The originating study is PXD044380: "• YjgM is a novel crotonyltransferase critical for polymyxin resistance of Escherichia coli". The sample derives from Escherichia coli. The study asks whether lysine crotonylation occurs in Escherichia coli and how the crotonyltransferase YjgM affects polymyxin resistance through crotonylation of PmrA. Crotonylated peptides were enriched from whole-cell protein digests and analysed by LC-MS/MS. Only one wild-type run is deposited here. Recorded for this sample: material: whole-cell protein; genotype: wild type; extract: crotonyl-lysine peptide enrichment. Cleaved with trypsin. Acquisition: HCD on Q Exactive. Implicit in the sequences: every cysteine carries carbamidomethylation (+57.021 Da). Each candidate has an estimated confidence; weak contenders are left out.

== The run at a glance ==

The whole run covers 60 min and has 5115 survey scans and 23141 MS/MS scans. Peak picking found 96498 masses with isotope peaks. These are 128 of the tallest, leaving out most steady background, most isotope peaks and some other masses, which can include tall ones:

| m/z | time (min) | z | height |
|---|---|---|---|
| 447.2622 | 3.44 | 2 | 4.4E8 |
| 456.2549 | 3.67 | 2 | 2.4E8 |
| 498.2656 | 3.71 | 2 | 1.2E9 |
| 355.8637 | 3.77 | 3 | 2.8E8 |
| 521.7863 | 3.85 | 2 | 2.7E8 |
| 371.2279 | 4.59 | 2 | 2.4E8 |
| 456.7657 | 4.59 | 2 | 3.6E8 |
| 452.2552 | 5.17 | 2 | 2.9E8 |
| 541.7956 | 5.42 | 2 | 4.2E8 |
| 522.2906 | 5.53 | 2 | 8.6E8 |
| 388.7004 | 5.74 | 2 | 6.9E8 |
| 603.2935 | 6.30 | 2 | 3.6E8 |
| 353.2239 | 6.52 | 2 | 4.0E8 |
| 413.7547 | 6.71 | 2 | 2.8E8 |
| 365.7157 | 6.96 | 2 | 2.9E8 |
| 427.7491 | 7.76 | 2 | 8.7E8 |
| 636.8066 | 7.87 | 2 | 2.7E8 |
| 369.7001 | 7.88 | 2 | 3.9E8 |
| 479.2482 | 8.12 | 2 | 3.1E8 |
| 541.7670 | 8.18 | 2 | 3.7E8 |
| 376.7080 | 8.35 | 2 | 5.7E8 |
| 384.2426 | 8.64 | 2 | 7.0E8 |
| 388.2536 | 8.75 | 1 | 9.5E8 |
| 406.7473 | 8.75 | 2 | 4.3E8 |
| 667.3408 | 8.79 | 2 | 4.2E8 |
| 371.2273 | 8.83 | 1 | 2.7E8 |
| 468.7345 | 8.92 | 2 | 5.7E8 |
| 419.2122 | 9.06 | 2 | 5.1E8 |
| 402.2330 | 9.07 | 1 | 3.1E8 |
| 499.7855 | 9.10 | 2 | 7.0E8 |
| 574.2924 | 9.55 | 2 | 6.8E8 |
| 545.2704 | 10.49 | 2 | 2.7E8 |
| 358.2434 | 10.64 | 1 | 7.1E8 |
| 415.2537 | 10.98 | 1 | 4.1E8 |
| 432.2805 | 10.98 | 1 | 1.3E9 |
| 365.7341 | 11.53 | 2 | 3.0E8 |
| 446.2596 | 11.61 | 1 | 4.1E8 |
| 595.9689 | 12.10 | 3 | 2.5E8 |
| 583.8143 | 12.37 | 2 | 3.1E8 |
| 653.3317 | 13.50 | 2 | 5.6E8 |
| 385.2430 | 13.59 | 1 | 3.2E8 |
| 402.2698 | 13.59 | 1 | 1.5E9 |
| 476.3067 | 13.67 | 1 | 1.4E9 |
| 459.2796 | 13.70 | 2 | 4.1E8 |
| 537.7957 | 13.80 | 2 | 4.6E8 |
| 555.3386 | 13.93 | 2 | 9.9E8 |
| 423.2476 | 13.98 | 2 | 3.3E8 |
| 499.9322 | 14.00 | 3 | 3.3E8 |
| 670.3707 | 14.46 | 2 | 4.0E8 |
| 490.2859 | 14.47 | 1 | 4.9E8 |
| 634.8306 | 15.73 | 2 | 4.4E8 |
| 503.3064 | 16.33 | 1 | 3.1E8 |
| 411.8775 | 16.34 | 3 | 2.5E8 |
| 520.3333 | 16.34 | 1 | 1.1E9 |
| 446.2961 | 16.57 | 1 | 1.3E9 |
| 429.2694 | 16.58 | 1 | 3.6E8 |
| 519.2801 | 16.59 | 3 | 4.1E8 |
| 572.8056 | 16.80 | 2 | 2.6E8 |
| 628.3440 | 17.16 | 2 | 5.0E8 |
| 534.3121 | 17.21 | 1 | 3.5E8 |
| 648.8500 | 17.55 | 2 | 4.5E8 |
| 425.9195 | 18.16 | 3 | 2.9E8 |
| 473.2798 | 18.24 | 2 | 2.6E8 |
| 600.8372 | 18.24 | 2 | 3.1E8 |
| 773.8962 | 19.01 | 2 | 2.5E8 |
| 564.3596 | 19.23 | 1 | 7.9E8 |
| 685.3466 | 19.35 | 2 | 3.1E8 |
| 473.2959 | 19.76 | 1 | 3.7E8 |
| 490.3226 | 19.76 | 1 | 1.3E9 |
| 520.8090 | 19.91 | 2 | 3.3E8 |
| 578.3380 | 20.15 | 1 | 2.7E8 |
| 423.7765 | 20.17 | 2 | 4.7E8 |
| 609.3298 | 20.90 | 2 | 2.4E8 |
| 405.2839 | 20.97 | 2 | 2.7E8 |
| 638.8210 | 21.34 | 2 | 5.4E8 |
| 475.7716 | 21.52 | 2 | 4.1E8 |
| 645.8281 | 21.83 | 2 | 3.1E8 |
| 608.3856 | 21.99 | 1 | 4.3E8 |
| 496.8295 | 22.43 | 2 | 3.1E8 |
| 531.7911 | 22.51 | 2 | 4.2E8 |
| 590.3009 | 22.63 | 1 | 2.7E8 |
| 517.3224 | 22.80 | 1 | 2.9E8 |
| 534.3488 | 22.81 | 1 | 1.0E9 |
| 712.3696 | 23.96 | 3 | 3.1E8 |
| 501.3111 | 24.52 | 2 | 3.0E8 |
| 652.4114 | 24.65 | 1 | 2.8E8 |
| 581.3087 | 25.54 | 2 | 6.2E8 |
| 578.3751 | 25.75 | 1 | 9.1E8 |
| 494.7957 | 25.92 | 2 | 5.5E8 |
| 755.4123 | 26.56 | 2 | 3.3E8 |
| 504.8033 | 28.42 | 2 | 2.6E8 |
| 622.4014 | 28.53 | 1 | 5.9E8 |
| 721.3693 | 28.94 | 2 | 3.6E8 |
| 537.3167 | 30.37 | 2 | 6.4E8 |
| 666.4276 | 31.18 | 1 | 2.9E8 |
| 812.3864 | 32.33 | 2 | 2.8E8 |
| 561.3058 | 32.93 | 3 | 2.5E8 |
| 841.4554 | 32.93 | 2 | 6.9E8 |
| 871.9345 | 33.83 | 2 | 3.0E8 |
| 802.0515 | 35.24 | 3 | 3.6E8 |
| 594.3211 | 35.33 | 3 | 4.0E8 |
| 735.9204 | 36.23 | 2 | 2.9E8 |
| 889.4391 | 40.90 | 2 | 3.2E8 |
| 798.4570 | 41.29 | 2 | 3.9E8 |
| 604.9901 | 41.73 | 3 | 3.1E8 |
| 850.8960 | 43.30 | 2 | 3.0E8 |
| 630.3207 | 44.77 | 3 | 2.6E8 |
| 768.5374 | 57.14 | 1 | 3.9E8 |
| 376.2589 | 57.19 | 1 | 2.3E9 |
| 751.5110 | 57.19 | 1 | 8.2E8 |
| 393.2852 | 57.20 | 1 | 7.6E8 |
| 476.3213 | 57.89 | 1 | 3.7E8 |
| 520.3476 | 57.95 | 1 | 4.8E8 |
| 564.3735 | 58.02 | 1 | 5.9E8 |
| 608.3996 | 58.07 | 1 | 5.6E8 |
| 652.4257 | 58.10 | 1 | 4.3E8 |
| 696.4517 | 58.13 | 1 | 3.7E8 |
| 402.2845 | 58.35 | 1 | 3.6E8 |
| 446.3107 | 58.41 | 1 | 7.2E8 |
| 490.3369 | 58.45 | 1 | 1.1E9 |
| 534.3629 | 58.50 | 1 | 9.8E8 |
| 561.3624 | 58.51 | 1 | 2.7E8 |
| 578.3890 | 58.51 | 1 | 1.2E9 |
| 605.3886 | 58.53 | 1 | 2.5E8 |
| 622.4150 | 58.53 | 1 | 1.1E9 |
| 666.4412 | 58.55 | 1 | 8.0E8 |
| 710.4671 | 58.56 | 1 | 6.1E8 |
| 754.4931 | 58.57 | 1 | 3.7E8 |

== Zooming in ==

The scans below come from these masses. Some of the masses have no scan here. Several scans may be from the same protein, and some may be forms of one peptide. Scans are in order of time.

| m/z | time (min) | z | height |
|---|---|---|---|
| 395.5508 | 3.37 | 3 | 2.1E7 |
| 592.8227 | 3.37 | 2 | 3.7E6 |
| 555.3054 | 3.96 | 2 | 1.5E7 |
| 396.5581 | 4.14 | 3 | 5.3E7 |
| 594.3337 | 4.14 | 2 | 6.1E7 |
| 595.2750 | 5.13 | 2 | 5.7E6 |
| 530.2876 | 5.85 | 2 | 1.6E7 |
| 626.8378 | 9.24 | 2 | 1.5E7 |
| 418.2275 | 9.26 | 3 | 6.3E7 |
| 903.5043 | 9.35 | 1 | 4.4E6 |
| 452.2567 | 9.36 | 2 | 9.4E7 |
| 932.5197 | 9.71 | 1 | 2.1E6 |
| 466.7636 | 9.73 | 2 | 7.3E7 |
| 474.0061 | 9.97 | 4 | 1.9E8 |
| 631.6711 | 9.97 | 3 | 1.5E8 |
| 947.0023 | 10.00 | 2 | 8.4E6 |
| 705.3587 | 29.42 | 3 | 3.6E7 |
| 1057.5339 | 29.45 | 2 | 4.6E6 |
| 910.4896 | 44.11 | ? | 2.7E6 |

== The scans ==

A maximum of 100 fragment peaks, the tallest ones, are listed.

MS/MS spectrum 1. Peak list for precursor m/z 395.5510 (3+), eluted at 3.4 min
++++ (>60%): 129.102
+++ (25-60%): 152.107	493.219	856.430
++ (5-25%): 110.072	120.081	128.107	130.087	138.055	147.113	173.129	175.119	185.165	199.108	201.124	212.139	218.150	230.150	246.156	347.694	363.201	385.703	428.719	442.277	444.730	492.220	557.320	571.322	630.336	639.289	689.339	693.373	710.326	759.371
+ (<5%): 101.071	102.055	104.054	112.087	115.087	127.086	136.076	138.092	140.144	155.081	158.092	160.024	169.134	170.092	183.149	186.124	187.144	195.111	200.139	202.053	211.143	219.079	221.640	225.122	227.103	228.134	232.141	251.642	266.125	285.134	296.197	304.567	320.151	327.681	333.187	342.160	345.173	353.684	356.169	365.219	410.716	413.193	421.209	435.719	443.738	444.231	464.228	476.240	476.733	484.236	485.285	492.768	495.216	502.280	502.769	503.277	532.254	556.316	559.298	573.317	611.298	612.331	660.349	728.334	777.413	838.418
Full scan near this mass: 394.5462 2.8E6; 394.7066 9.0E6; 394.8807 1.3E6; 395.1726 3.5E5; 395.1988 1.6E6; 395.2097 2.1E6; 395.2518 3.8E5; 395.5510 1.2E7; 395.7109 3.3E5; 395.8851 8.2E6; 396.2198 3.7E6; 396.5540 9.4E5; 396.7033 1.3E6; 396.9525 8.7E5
Candidate sequences: {"VTKPEAGHFAK": 0.99}
Source protein: Large ribosomal subunit protein uL3 (rplC, P60440)
What each peak is: 102.055 imm(E), 110.072 imm(H), 120.081 imm(F), 129.102 y1-H2O, 130.087 y1-NH3, 147.113 y1, 173.129 a2, 200.139 y2-H2O, 201.124 b2, 218.150 y2, 251.642 y4 2+, 266.125 internal AGH, 333.187 b7-H2O 2+, 356.169 internal HFA, 365.219 y3, 410.716 b8 2+, 413.193 internal AGHF, 428.719 y8 2+, 492.220 internal PEAGH, 492.768 y9 2+, 502.280 y4, 559.298 y5, 630.336 y6, 639.289 internal PEAGHF, 759.371 y7, 838.418 y8-H2O, 856.430 y8

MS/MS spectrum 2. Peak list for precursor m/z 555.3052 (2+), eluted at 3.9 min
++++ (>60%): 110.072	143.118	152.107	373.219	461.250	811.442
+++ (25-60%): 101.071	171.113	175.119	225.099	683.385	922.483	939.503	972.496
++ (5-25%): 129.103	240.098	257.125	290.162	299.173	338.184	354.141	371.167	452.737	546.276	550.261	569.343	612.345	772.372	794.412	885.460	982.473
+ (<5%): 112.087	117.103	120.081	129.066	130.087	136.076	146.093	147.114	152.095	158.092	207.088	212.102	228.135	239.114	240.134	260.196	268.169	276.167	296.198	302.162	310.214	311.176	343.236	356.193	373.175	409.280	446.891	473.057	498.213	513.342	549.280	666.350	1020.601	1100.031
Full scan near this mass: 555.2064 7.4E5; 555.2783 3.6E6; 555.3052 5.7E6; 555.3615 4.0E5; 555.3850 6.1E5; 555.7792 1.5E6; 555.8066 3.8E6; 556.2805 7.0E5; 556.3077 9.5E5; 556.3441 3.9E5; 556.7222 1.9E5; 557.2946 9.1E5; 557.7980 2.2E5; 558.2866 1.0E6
Candidate sequences: {"AVQQNK(cr)PTR": 0.99}
Source protein: Large ribosomal subunit protein bL32 (rpmF, P0A7N5)
What each peak is: 101.071 imm(Q), 112.087 imm(R-NH3), 143.118 a2, 158.092 y1-NH3, 171.113 b2, 175.119 y1, 228.135 internal VQ, 257.125 internal QQ, 276.167 y2, 299.173 b3, 356.193 y3-NH3, 371.167 internal QQN, 373.219 y3, 461.250 y7-H2O 2+, 569.343 y4, 683.385 y5, 794.412 y6-NH3, 811.442 y6, 922.483 y7-NH3, 939.503 y7

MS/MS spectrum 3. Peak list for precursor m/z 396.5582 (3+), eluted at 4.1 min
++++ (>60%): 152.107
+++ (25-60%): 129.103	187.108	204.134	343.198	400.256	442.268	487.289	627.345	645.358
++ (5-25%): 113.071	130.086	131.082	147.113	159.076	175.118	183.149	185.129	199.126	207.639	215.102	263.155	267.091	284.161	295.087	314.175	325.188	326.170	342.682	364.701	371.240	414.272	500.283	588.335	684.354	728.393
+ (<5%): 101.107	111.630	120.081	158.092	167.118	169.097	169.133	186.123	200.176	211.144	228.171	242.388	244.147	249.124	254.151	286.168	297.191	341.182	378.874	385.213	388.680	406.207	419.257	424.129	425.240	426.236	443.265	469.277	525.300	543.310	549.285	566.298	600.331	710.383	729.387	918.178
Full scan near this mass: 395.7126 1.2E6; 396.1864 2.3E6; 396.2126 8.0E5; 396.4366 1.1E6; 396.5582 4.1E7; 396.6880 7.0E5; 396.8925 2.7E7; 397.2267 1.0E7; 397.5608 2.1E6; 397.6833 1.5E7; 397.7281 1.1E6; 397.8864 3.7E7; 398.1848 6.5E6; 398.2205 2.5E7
Candidate sequences: {"KVDVTGTSK(cr)GK": 0.99}
Source protein: Large ribosomal subunit protein uL3 (rplC, P60440)
What each peak is: 101.107 a1, 129.103 y1-H2O, 130.086 y1-NH3, 131.082 internal TG-CO, 147.113 y1, 159.076 internal TG, 186.123 y2-H2O, 187.108 y2-NH3, 200.176 a2, 204.134 y2, 211.144 b2-NH3, 215.102 internal VD, 228.171 b2, 244.147 y4 2+, 254.151 internal K(cr)G, 263.155 b5-H2O 2+, 284.161 internal SK(cr), 314.175 y6-H2O 2+, 325.188 b3-H2O, 326.170 b3-NH3, 341.182 internal SK(cr)G, 342.682 b7-NH3 2+, 343.198 b3, 364.701 y7-H2O 2+, 400.256 y3, 414.272 a4, 425.240 b4-NH3, 442.268 b4, 469.277 y4-H2O, 487.289 y4, 525.300 b5-H2O, 543.310 b5, 588.335 y5, 600.331 b6, 627.345 y6-H2O, 645.358 y6, 684.354 b7-NH3, 728.393 y7-H2O, 729.387 y7-NH3

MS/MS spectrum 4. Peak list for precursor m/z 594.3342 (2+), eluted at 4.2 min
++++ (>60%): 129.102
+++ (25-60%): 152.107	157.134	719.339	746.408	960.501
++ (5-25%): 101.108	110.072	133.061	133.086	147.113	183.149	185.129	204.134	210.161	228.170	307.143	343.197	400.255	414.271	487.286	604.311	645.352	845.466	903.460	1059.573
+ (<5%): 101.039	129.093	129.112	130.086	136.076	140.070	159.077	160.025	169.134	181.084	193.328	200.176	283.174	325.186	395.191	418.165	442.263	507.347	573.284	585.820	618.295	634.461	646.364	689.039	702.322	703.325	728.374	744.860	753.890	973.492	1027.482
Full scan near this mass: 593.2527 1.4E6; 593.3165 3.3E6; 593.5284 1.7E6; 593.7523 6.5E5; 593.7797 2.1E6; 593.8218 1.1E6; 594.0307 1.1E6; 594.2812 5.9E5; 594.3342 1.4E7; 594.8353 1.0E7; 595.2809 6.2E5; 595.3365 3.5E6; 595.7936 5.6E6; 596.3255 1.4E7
The same neutral mass as scan 3, in a different charge state and at about the same time. Shared peaks include scan 3's b2, b3, b4, y1, y2, y3, y4 and y6.
Candidate sequences: {"KVDVTGTSK(cr)GK": 0.99}
Source protein: Large ribosomal subunit protein uL3 (rplC, P60440)
What each peak is: 101.108 a1, 129.102 y1-H2O, 130.086 y1-NH3, 147.113 y1, 200.176 a2, 204.134 y2, 210.161 b2-H2O, 228.170 b2, 325.186 b3-H2O, 343.197 b3, 400.255 y3, 414.271 a4, 442.263 b4, 487.286 y4, 585.820 p-NH3 2+, 645.352 y6, 746.408 y7, 845.466 y8, 960.501 y9, 1059.573 y10

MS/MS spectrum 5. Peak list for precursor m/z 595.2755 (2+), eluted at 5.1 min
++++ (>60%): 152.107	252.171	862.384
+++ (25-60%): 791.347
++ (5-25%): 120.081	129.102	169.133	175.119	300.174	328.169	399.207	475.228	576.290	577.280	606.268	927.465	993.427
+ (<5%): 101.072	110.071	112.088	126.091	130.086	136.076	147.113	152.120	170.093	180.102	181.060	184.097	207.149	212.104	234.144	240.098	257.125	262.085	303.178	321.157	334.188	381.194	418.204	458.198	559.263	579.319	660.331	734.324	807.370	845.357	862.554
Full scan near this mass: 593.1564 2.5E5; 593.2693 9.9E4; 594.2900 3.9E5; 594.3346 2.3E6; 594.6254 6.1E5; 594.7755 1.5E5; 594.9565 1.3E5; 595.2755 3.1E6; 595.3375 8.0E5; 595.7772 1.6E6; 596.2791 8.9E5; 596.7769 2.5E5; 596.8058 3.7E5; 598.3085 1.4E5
Candidate sequences: {"K(cr)MAGQMGNER": 0.99}
Source protein: Large ribosomal subunit protein uL3 (rplC, P60440)
What each peak is: 101.072 imm(Q), 112.088 imm(R-NH3), 169.133 a1, 175.119 y1, 257.125 internal AGQ, 300.174 a2, 328.169 b2, 381.194 b3-H2O, 399.207 b3, 418.204 y3, 458.198 y4-NH3, 475.228 y4, 606.268 y5, 734.324 y6, 791.347 y7, 845.357 y8-NH3, 862.384 y8, 993.427 y9

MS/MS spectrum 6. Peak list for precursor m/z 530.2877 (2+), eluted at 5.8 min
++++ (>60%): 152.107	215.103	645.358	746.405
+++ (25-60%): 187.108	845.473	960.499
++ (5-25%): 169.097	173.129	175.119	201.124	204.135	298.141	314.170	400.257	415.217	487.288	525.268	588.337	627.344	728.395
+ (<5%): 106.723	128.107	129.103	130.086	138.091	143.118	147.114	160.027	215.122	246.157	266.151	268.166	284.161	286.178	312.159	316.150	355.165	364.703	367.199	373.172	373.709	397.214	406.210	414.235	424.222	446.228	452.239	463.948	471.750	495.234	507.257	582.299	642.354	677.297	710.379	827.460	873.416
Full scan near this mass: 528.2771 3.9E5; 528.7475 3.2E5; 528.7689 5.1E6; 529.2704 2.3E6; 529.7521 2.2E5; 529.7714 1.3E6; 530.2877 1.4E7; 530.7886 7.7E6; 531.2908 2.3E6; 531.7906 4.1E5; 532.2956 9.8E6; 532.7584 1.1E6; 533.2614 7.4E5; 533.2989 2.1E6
Relative to scan 3, this peptide measures about 128.09 Da lighter. The peaks in common include scan 3's y1, y2, y3, y4, y5 and y6. Shifted by that mass: that scan's b3 to 215.103 (b2 here), b4 to 314.170 (b3 here), b5 to 415.217 (b4 here).
Candidate sequences: {"VDVTGTSK(cr)GK": 0.99}
Source protein: Large ribosomal subunit protein uL3 (rplC, P60440)
What each peak is: 129.103 y1-H2O, 130.086 y1-NH3, 147.114 y1, 173.129 internal VT-CO, 187.108 a2, 201.124 internal VT, 204.135 y2, 215.103 b2, 266.151 internal SK(cr)-H2O, 284.161 internal SK(cr), 286.178 a3, 298.141 internal DVT-H2O, 314.170 b3, 316.150 internal DVT, 364.703 y7-H2O 2+, 373.172 internal DVTG, 373.709 y7 2+, 397.214 b4-H2O, 400.257 y3, 414.235 y8-H2O 2+, 415.217 b4, 471.750 y9-H2O 2+, 487.288 y4, 588.337 y5, 627.344 y6-H2O, 645.358 y6, 728.395 y7-H2O, 746.405 y7, 827.460 y8-H2O, 845.473 y8, 960.499 y9

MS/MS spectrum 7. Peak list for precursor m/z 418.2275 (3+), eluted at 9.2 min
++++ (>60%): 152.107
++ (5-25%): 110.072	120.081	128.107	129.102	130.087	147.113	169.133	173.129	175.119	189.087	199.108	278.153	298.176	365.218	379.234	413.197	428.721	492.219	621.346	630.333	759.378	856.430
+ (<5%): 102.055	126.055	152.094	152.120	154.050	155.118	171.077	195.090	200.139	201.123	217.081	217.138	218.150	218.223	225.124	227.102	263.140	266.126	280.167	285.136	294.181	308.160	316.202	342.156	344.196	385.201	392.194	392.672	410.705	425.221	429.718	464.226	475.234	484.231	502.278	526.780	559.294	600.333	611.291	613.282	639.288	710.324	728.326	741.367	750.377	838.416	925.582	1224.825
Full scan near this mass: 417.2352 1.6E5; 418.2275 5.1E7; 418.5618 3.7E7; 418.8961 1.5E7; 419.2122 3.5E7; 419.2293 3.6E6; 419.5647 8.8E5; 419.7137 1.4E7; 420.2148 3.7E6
Compared with scan 1, this peptide measures about 68.03 Da heavier. The peaks in common include scan 1's y2, y3, y4, y5, y6, y7, y8 and y8 2+. Moved by the same mass, divided by the ion's charge: that scan's y9 2+ to 526.780.
Candidate sequences: {"VTK(cr)PEAGHFAK": 0.99}
Source protein: Large ribosomal subunit protein uL3 (rplC, P60440)
What each peak is: 102.055 imm(E), 110.072 imm(H), 120.081 imm(F), 129.102 y1-H2O, 130.087 y1-NH3, 147.113 y1, 173.129 a2, 200.139 y2-H2O, 201.123 b2, 218.150 y2, 266.126 internal AGH, 342.156 internal GHF, 365.218 y3, 379.234 b3-H2O, 428.721 y8 2+, 492.219 internal PEAGH, 502.278 y4, 526.780 y9 2+, 559.294 y5, 630.333 y6, 639.288 internal PEAGHF, 741.367 y7-H2O, 759.378 y7, 838.416 y8-H2O, 856.430 y8

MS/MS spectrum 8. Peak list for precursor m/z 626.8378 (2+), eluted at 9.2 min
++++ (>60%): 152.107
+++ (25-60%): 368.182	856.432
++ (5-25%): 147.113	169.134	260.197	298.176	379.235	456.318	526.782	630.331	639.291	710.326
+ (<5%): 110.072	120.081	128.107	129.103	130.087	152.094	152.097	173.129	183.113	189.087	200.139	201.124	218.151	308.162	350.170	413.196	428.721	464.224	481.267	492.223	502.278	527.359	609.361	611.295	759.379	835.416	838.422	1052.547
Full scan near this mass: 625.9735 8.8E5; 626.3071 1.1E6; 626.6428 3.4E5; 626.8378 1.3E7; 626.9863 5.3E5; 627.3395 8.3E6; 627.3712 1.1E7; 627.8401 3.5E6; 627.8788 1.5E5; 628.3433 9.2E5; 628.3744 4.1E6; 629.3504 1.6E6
Same neutral mass as scan 7, at another charge and at about the same time. Recurring here: that scan's y1, y2, y4, y6, y7, y8, y8 2+ and y9 2+.
Candidate sequences: {"VTK(cr)PEAGHFAK": 0.99}
Source protein: Large ribosomal subunit protein uL3 (rplC, P60440)
What each peak is: 110.072 imm(H), 120.081 imm(F), 129.103 y1-H2O, 130.087 y1-NH3, 147.113 y1, 173.129 a2, 183.113 b2-H2O, 200.139 y2-H2O, 201.124 b2, 218.151 y2, 379.235 b3-H2O, 413.196 internal AGHF, 428.721 y8 2+, 492.223 internal PEAGH, 502.278 y4, 526.782 y9 2+, 630.331 y6, 639.291 internal PEAGHF, 759.379 y7, 838.422 y8-H2O, 856.432 y8, 1052.547 y9

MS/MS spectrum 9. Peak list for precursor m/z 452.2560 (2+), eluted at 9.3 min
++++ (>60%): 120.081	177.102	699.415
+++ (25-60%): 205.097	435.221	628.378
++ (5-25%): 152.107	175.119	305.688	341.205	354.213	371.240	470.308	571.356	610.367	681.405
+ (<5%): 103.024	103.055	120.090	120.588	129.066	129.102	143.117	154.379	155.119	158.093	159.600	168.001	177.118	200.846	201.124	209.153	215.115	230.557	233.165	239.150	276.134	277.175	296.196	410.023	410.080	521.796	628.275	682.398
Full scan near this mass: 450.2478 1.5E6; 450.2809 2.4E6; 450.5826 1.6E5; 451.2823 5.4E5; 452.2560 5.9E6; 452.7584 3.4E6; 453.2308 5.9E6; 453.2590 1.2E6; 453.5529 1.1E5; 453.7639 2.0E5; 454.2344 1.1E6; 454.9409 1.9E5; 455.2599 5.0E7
Candidate sequences: {"GFAGTVK(cr)R": 0.99}
Source protein: Large ribosomal subunit protein uL3 (rplC, P60440)
What each peak is: 120.081 imm(F), 129.066 internal AG, 158.093 y1-NH3, 175.119 y1, 177.102 a2, 201.124 internal TV, 205.097 b2, 276.134 b3, 277.175 y4-H2O 2+, 296.196 internal VK(cr), 305.688 y5-H2O 2+, 341.205 y6-H2O 2+, 354.213 y2-NH3, 371.240 y2, 470.308 y3, 571.356 y4, 610.367 y5-H2O, 628.378 y5, 681.405 y6-H2O, 699.415 y6

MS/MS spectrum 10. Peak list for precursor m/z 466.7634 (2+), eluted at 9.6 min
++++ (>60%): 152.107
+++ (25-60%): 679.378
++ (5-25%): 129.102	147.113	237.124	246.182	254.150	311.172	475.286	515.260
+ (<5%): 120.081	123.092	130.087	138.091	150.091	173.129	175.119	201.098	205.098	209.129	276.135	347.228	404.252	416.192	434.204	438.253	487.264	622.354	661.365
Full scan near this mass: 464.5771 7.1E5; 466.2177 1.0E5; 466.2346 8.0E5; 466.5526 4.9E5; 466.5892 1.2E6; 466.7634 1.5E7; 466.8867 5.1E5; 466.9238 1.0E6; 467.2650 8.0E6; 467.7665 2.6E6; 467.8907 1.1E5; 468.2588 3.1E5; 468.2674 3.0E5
Candidate sequences: {"GK(cr)GFAGTVK": 0.99}
Source protein: Large ribosomal subunit protein uL3 (rplC, P60440)
What each peak is: 120.081 imm(F), 129.102 y1-H2O, 130.087 y1-NH3, 147.113 y1, 205.098 internal GF, 237.124 b2-NH3, 246.182 y2, 254.150 b2, 276.135 internal GFA, 311.172 b3, 347.228 y3, 404.252 y4, 438.253 y8 2+, 475.286 y5, 622.354 y6, 661.365 y7-H2O, 679.378 y7

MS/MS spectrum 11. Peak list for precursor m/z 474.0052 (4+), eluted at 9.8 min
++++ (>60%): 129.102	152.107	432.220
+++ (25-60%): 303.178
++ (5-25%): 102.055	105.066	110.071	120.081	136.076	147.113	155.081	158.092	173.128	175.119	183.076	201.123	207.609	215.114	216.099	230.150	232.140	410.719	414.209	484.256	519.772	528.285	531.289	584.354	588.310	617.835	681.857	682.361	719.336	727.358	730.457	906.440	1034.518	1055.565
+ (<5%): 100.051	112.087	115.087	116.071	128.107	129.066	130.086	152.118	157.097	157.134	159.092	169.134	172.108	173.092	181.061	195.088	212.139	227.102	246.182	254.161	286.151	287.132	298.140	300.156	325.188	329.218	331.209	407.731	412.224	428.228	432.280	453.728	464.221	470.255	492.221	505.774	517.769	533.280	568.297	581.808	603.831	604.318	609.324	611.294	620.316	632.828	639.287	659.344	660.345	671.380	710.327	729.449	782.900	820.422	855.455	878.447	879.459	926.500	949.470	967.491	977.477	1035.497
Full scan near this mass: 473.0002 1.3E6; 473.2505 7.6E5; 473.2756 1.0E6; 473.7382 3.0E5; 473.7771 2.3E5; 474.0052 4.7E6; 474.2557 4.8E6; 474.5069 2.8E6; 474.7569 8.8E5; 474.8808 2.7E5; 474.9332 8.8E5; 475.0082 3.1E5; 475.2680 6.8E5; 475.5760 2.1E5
Against scan 1, this peptide measures about 708.36 Da heavier. The peaks in common include scan 1's b2 and b8 2+. Moved by the same mass, divided by the ion's charge: that scan's y1 to 855.455 (y8 here), y2 to 926.500 (y9 here), y8 2+ to 782.900 (y15 2+ here).
Candidate sequences: {"VTKPEAGHFAK(cr)AGVEAGR": 0.99}
Source protein: Large ribosomal subunit protein uL3 (rplC, P60440)
What each peak is: 102.055 imm(E), 110.071 imm(H), 112.087 imm(R-NH3), 120.081 imm(F), 129.066 internal AG, 129.102 internal GV-CO, 157.097 internal GV, 158.092 y1-NH3, 173.128 a2, 175.119 y1, 195.088 internal GH, 201.123 b2, 207.609 y4-H2O 2+, 212.139 internal TK-H2O, 215.114 y2-NH3, 227.102 internal PE, 230.150 internal TK, 232.140 y2, 286.151 y3-NH3, 298.140 internal PEA, 300.156 internal VEA, 303.178 y3, 325.188 internal K(cr)AG, 329.218 b3, 410.719 b8 2+, 412.224 b11 3+, 414.209 y4-H2O, 432.220 y4, 484.256 b9 2+, 492.221 internal PEAGH, 519.772 b10 2+, 528.285 y10-H2O 2+, 531.289 y5, 588.310 y6, 609.324 b6-NH3, 617.835 b11 2+, 639.287 internal PEAGHF, 659.344 y7, 681.857 b13 2+, 682.361 b13 2+ isotope, 782.900 y15 2+, 820.422 b8, 855.455 y8, 926.500 y9, 967.491 b9, 1055.565 y10-H2O

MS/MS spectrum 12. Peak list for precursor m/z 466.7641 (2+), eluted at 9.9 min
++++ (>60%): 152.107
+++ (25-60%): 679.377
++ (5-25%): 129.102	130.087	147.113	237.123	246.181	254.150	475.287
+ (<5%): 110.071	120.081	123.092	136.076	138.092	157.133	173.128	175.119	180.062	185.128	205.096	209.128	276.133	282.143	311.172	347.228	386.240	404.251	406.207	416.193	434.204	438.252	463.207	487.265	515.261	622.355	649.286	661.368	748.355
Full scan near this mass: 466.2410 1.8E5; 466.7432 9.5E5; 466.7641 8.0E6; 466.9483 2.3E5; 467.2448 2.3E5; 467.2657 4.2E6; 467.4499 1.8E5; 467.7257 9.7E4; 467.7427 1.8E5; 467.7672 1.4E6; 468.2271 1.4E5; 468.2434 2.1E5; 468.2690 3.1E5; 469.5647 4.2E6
Same precursor as scan 10 and at about the same time. The peaks in common include that scan's y1, y2, y3, y4, y5, y6, y7 and y8 2+.
Candidate sequences: {"GK(cr)GFAGTVK": 0.99}
Source protein: Large ribosomal subunit protein uL3 (rplC, P60440)
What each peak is: 120.081 imm(F), 129.102 y1-H2O, 130.087 y1-NH3, 147.113 y1, 237.123 b2-NH3, 246.181 y2, 254.150 b2, 276.133 internal GFA, 311.172 b3, 347.228 y3, 386.240 y4-H2O, 404.251 y4, 438.252 y8 2+, 475.287 y5, 622.355 y6, 661.368 y7-H2O, 679.377 y7

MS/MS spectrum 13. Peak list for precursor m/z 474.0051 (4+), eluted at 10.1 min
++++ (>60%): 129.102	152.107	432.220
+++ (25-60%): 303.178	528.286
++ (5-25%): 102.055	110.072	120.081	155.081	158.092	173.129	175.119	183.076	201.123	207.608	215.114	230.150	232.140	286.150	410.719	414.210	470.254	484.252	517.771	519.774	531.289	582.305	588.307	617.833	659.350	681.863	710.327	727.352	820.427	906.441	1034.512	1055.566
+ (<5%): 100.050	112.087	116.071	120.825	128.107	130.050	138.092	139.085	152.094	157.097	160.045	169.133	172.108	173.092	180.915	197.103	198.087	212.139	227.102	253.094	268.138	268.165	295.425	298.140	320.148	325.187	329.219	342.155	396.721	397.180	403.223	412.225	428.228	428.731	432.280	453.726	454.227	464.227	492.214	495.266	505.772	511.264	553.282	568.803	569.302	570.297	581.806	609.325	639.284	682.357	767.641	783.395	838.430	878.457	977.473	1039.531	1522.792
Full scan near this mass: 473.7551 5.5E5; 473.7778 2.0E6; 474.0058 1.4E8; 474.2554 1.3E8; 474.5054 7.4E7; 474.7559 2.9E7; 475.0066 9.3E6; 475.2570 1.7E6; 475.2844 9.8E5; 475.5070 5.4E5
The same precursor as scan 11 and at about the same time. Recurring here: that scan's b13 2+, y1, y2, y3, y4, y5, y6 and y7.
Candidate sequences: {"VTKPEAGHFAK(cr)AGVEAGR": 0.99}
Source protein: Large ribosomal subunit protein uL3 (rplC, P60440)
What each peak is: 102.055 imm(E), 110.072 imm(H), 112.087 imm(R-NH3), 120.081 imm(F), 129.102 internal GV-CO, 152.094 y3 2+, 157.097 internal GV, 158.092 y1-NH3, 173.129 a2, 175.119 y1, 201.123 b2, 207.608 y4-H2O 2+, 212.139 internal TK-H2O, 215.114 y2-NH3, 227.102 internal PE, 230.150 internal TK, 232.140 y2, 268.165 internal AK(cr), 286.150 y3-NH3, 298.140 internal PEA, 303.178 y3, 325.187 internal K(cr)AG, 329.219 b3, 342.155 internal GHF, 410.719 b8 2+, 412.225 b11 3+, 414.210 y4-H2O, 432.220 y4, 484.252 b9 2+, 511.264 b10-NH3 2+, 519.774 b10 2+, 528.286 y10-H2O 2+, 531.289 y5, 570.297 y6-H2O, 588.307 y6, 609.325 b6-NH3, 617.833 b11 2+, 639.284 internal PEAGHF, 659.350 y7, 681.863 b13 2+, 820.427 b8, 1055.566 y10-H2O

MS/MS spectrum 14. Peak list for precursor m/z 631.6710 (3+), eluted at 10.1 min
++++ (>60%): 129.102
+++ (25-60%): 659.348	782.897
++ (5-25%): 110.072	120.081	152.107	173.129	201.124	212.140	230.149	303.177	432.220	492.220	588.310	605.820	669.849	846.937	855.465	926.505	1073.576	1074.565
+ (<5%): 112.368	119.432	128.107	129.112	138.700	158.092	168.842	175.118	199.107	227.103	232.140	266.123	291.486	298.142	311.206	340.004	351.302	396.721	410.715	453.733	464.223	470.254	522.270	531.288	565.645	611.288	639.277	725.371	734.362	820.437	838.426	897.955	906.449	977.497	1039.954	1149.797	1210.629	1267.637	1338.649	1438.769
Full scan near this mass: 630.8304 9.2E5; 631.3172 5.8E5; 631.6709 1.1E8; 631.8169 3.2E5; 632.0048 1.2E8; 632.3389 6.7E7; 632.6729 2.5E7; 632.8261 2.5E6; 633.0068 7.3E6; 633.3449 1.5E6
Same neutral mass as scan 13, at another charge and at about the same time. The peaks in common include scan 13's b8 2+, y1, y2, y3, y4, y5, y6 and y7.
Candidate sequences: {"VTKPEAGHFAK(cr)AGVEAGR": 0.99}
Source protein: Large ribosomal subunit protein uL3 (rplC, P60440)
What each peak is: 110.072 imm(H), 120.081 imm(F), 129.112 imm(R), 158.092 y1-NH3, 173.129 a2, 175.118 y1, 199.107 internal PE-CO, 201.124 b2, 212.140 internal TK-H2O, 227.103 internal PE, 230.149 internal TK, 232.140 y2, 266.123 internal AGH, 303.177 y3, 311.206 b3-H2O, 410.715 b8 2+, 432.220 y4, 492.220 internal PEAGH, 522.270 y15 3+, 531.288 y5, 588.310 y6, 605.820 y11 2+, 659.348 y7, 669.849 y13 2+, 725.371 y14-H2O 2+, 734.362 y14 2+, 782.897 y15 2+, 820.437 b8, 846.937 y16 2+, 855.465 y8, 926.505 y9, 1073.576 y10, 1210.629 y11, 1267.637 y12

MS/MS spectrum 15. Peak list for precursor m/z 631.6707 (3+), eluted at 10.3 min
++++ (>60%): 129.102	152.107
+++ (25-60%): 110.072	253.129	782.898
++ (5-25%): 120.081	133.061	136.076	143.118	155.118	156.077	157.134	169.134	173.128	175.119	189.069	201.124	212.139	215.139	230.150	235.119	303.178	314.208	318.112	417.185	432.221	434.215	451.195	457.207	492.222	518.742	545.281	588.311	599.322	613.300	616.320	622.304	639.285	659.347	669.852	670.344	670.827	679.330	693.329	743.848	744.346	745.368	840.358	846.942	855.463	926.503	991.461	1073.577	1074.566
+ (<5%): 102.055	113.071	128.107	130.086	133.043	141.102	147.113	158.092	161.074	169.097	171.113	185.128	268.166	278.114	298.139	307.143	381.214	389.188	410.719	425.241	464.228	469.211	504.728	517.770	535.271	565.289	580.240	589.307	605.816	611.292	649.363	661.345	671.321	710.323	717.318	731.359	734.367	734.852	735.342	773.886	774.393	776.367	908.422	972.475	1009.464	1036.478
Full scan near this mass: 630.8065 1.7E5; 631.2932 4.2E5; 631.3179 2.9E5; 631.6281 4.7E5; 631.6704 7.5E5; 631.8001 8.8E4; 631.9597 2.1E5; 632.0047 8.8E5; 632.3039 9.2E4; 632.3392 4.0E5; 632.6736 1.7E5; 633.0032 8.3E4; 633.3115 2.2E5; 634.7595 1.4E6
Same precursor as scan 14 and at about the same time. The peaks in common include scan 14's y8, y9, y10, y11 2+, y13 2+, y14 2+, y15 2+ and y16 2+.
Candidate sequences: {"VTKPEAGHFAK(cr)AGVEAGR": 0.99}
Source protein: Large ribosomal subunit protein uL3 (rplC, P60440)
What each peak is: 102.055 imm(E), 110.072 imm(H), 120.081 imm(F), 158.092 y1-NH3, 173.128 a2, 175.119 y1, 201.124 b2, 298.139 internal PEA, 303.178 y3, 410.719 b8 2+, 432.221 y4, 492.222 internal PEAGH, 588.311 y6, 605.816 y11 2+, 639.285 internal PEAGHF, 659.347 y7, 661.345 y13-NH3 2+, 669.852 y13 2+, 734.367 y14 2+, 773.886 y15-H2O 2+, 774.393 y15-NH3 2+, 782.898 y15 2+, 846.942 y16 2+, 855.463 y8, 926.503 y9, 1073.577 y10

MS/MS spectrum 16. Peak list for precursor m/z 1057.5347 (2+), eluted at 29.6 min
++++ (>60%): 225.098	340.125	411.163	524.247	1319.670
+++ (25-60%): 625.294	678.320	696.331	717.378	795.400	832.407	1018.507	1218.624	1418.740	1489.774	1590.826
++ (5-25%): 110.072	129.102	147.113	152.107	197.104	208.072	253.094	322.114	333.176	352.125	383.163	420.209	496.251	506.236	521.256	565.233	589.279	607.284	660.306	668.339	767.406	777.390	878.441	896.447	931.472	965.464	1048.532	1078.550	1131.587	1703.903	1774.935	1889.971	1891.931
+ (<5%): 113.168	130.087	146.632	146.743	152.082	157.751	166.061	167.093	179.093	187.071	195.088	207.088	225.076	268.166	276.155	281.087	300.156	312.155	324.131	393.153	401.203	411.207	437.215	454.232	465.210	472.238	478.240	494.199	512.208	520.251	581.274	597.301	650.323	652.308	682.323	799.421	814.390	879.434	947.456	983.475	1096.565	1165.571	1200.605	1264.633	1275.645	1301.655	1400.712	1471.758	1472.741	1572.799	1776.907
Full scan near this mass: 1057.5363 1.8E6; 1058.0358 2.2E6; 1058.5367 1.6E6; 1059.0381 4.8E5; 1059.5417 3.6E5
Candidate sequences: {"SHDALTAVTSLSVDK(cr)TSGEK": 0.99}
Source protein: Large ribosomal subunit protein bL32 (rpmF, P0A7N5)
What each peak is: 110.072 imm(H), 129.102 y1-H2O, 130.087 y1-NH3, 147.113 y1, 187.071 internal DA, 197.104 a2, 207.088 b2-H2O, 225.098 b2, 253.094 internal HD, 276.155 y2, 300.156 internal DAL, 312.155 internal DK(cr), 322.114 b3-H2O, 324.131 internal HDA, 333.176 y3, 340.125 b3, 393.153 b4-H2O, 401.203 internal DALT, 411.163 b4, 420.209 y4, 437.215 internal HDAL, 496.251 a5, 506.236 b5-H2O, 521.256 y5, 524.247 b5, 597.301 a6, 607.284 b6-H2O, 625.294 b6, 668.339 a7, 678.320 b7-H2O, 696.331 b7, 717.378 y6, 767.406 a8, 777.390 b8-H2O, 795.400 b8, 814.390 y7-H2O, 832.407 y7, 878.441 b9-H2O, 896.447 b9, 931.472 y8, 965.464 b10-H2O, 983.475 b10, 1018.507 y9, 1048.532 p-H2O 2+, 1078.550 b11-H2O, 1096.565 b11, 1131.587 y10, 1200.605 y11-H2O, 1218.624 y11, 1301.655 y12-H2O, 1319.670 y12, 1418.740 y13, 1471.758 y14-H2O, 1472.741 y14-NH3, 1489.774 y14, 1572.799 y15-H2O, 1590.826 y15, 1703.903 y16, 1774.935 y17, 1889.971 y18

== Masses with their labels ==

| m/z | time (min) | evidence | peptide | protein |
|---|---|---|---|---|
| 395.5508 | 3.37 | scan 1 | VTKPEAGHFAK | rplC |
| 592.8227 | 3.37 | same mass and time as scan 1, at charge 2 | VTKPEAGHFAK | rplC |
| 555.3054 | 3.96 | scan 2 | AVQQNK(cr)PTR | rpmF |
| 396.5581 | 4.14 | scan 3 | KVDVTGTSK(cr)GK | rplC |
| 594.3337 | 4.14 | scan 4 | KVDVTGTSK(cr)GK | rplC |
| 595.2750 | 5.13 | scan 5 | K(cr)MAGQMGNER | rplC |
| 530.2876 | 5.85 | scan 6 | VDVTGTSK(cr)GK | rplC |
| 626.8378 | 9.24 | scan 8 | VTK(cr)PEAGHFAK | rplC |
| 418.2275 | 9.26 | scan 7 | VTK(cr)PEAGHFAK | rplC |
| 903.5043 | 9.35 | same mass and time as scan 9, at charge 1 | GFAGTVK(cr)R | rplC |
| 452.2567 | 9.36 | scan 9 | GFAGTVK(cr)R | rplC |
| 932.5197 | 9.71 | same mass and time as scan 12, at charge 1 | GK(cr)GFAGTVK | rplC |
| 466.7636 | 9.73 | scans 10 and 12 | GK(cr)GFAGTVK | rplC |
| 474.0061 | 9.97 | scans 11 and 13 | VTKPEAGHFAK(cr)AGVEAGR | rplC |
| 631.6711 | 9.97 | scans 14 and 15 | VTKPEAGHFAK(cr)AGVEAGR | rplC |
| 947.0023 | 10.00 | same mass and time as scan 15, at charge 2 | VTKPEAGHFAK(cr)AGVEAGR | rplC |
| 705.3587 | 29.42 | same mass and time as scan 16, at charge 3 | SHDALTAVTSLSVDK(cr)TSGEK | rpmF |
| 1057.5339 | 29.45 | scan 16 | SHDALTAVTSLSVDK(cr)TSGEK | rpmF |
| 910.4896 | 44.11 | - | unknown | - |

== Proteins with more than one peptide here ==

- Scans 1, 3, 4, 5, 6, 7, 8, 9, 10, 11, 12, 13, 14 and 15: 7 peptides of Large ribosomal subunit protein uL3 (rplC, P60440). These scans cover residues 60-77, 106-124 and 160-169 of its 209 residues.
- Scans 2 and 16: 2 peptides of Large ribosomal subunit protein bL32 (rpmF, P0A7N5). These scans cover residues 2-10 and 18-37 of its 57 residues.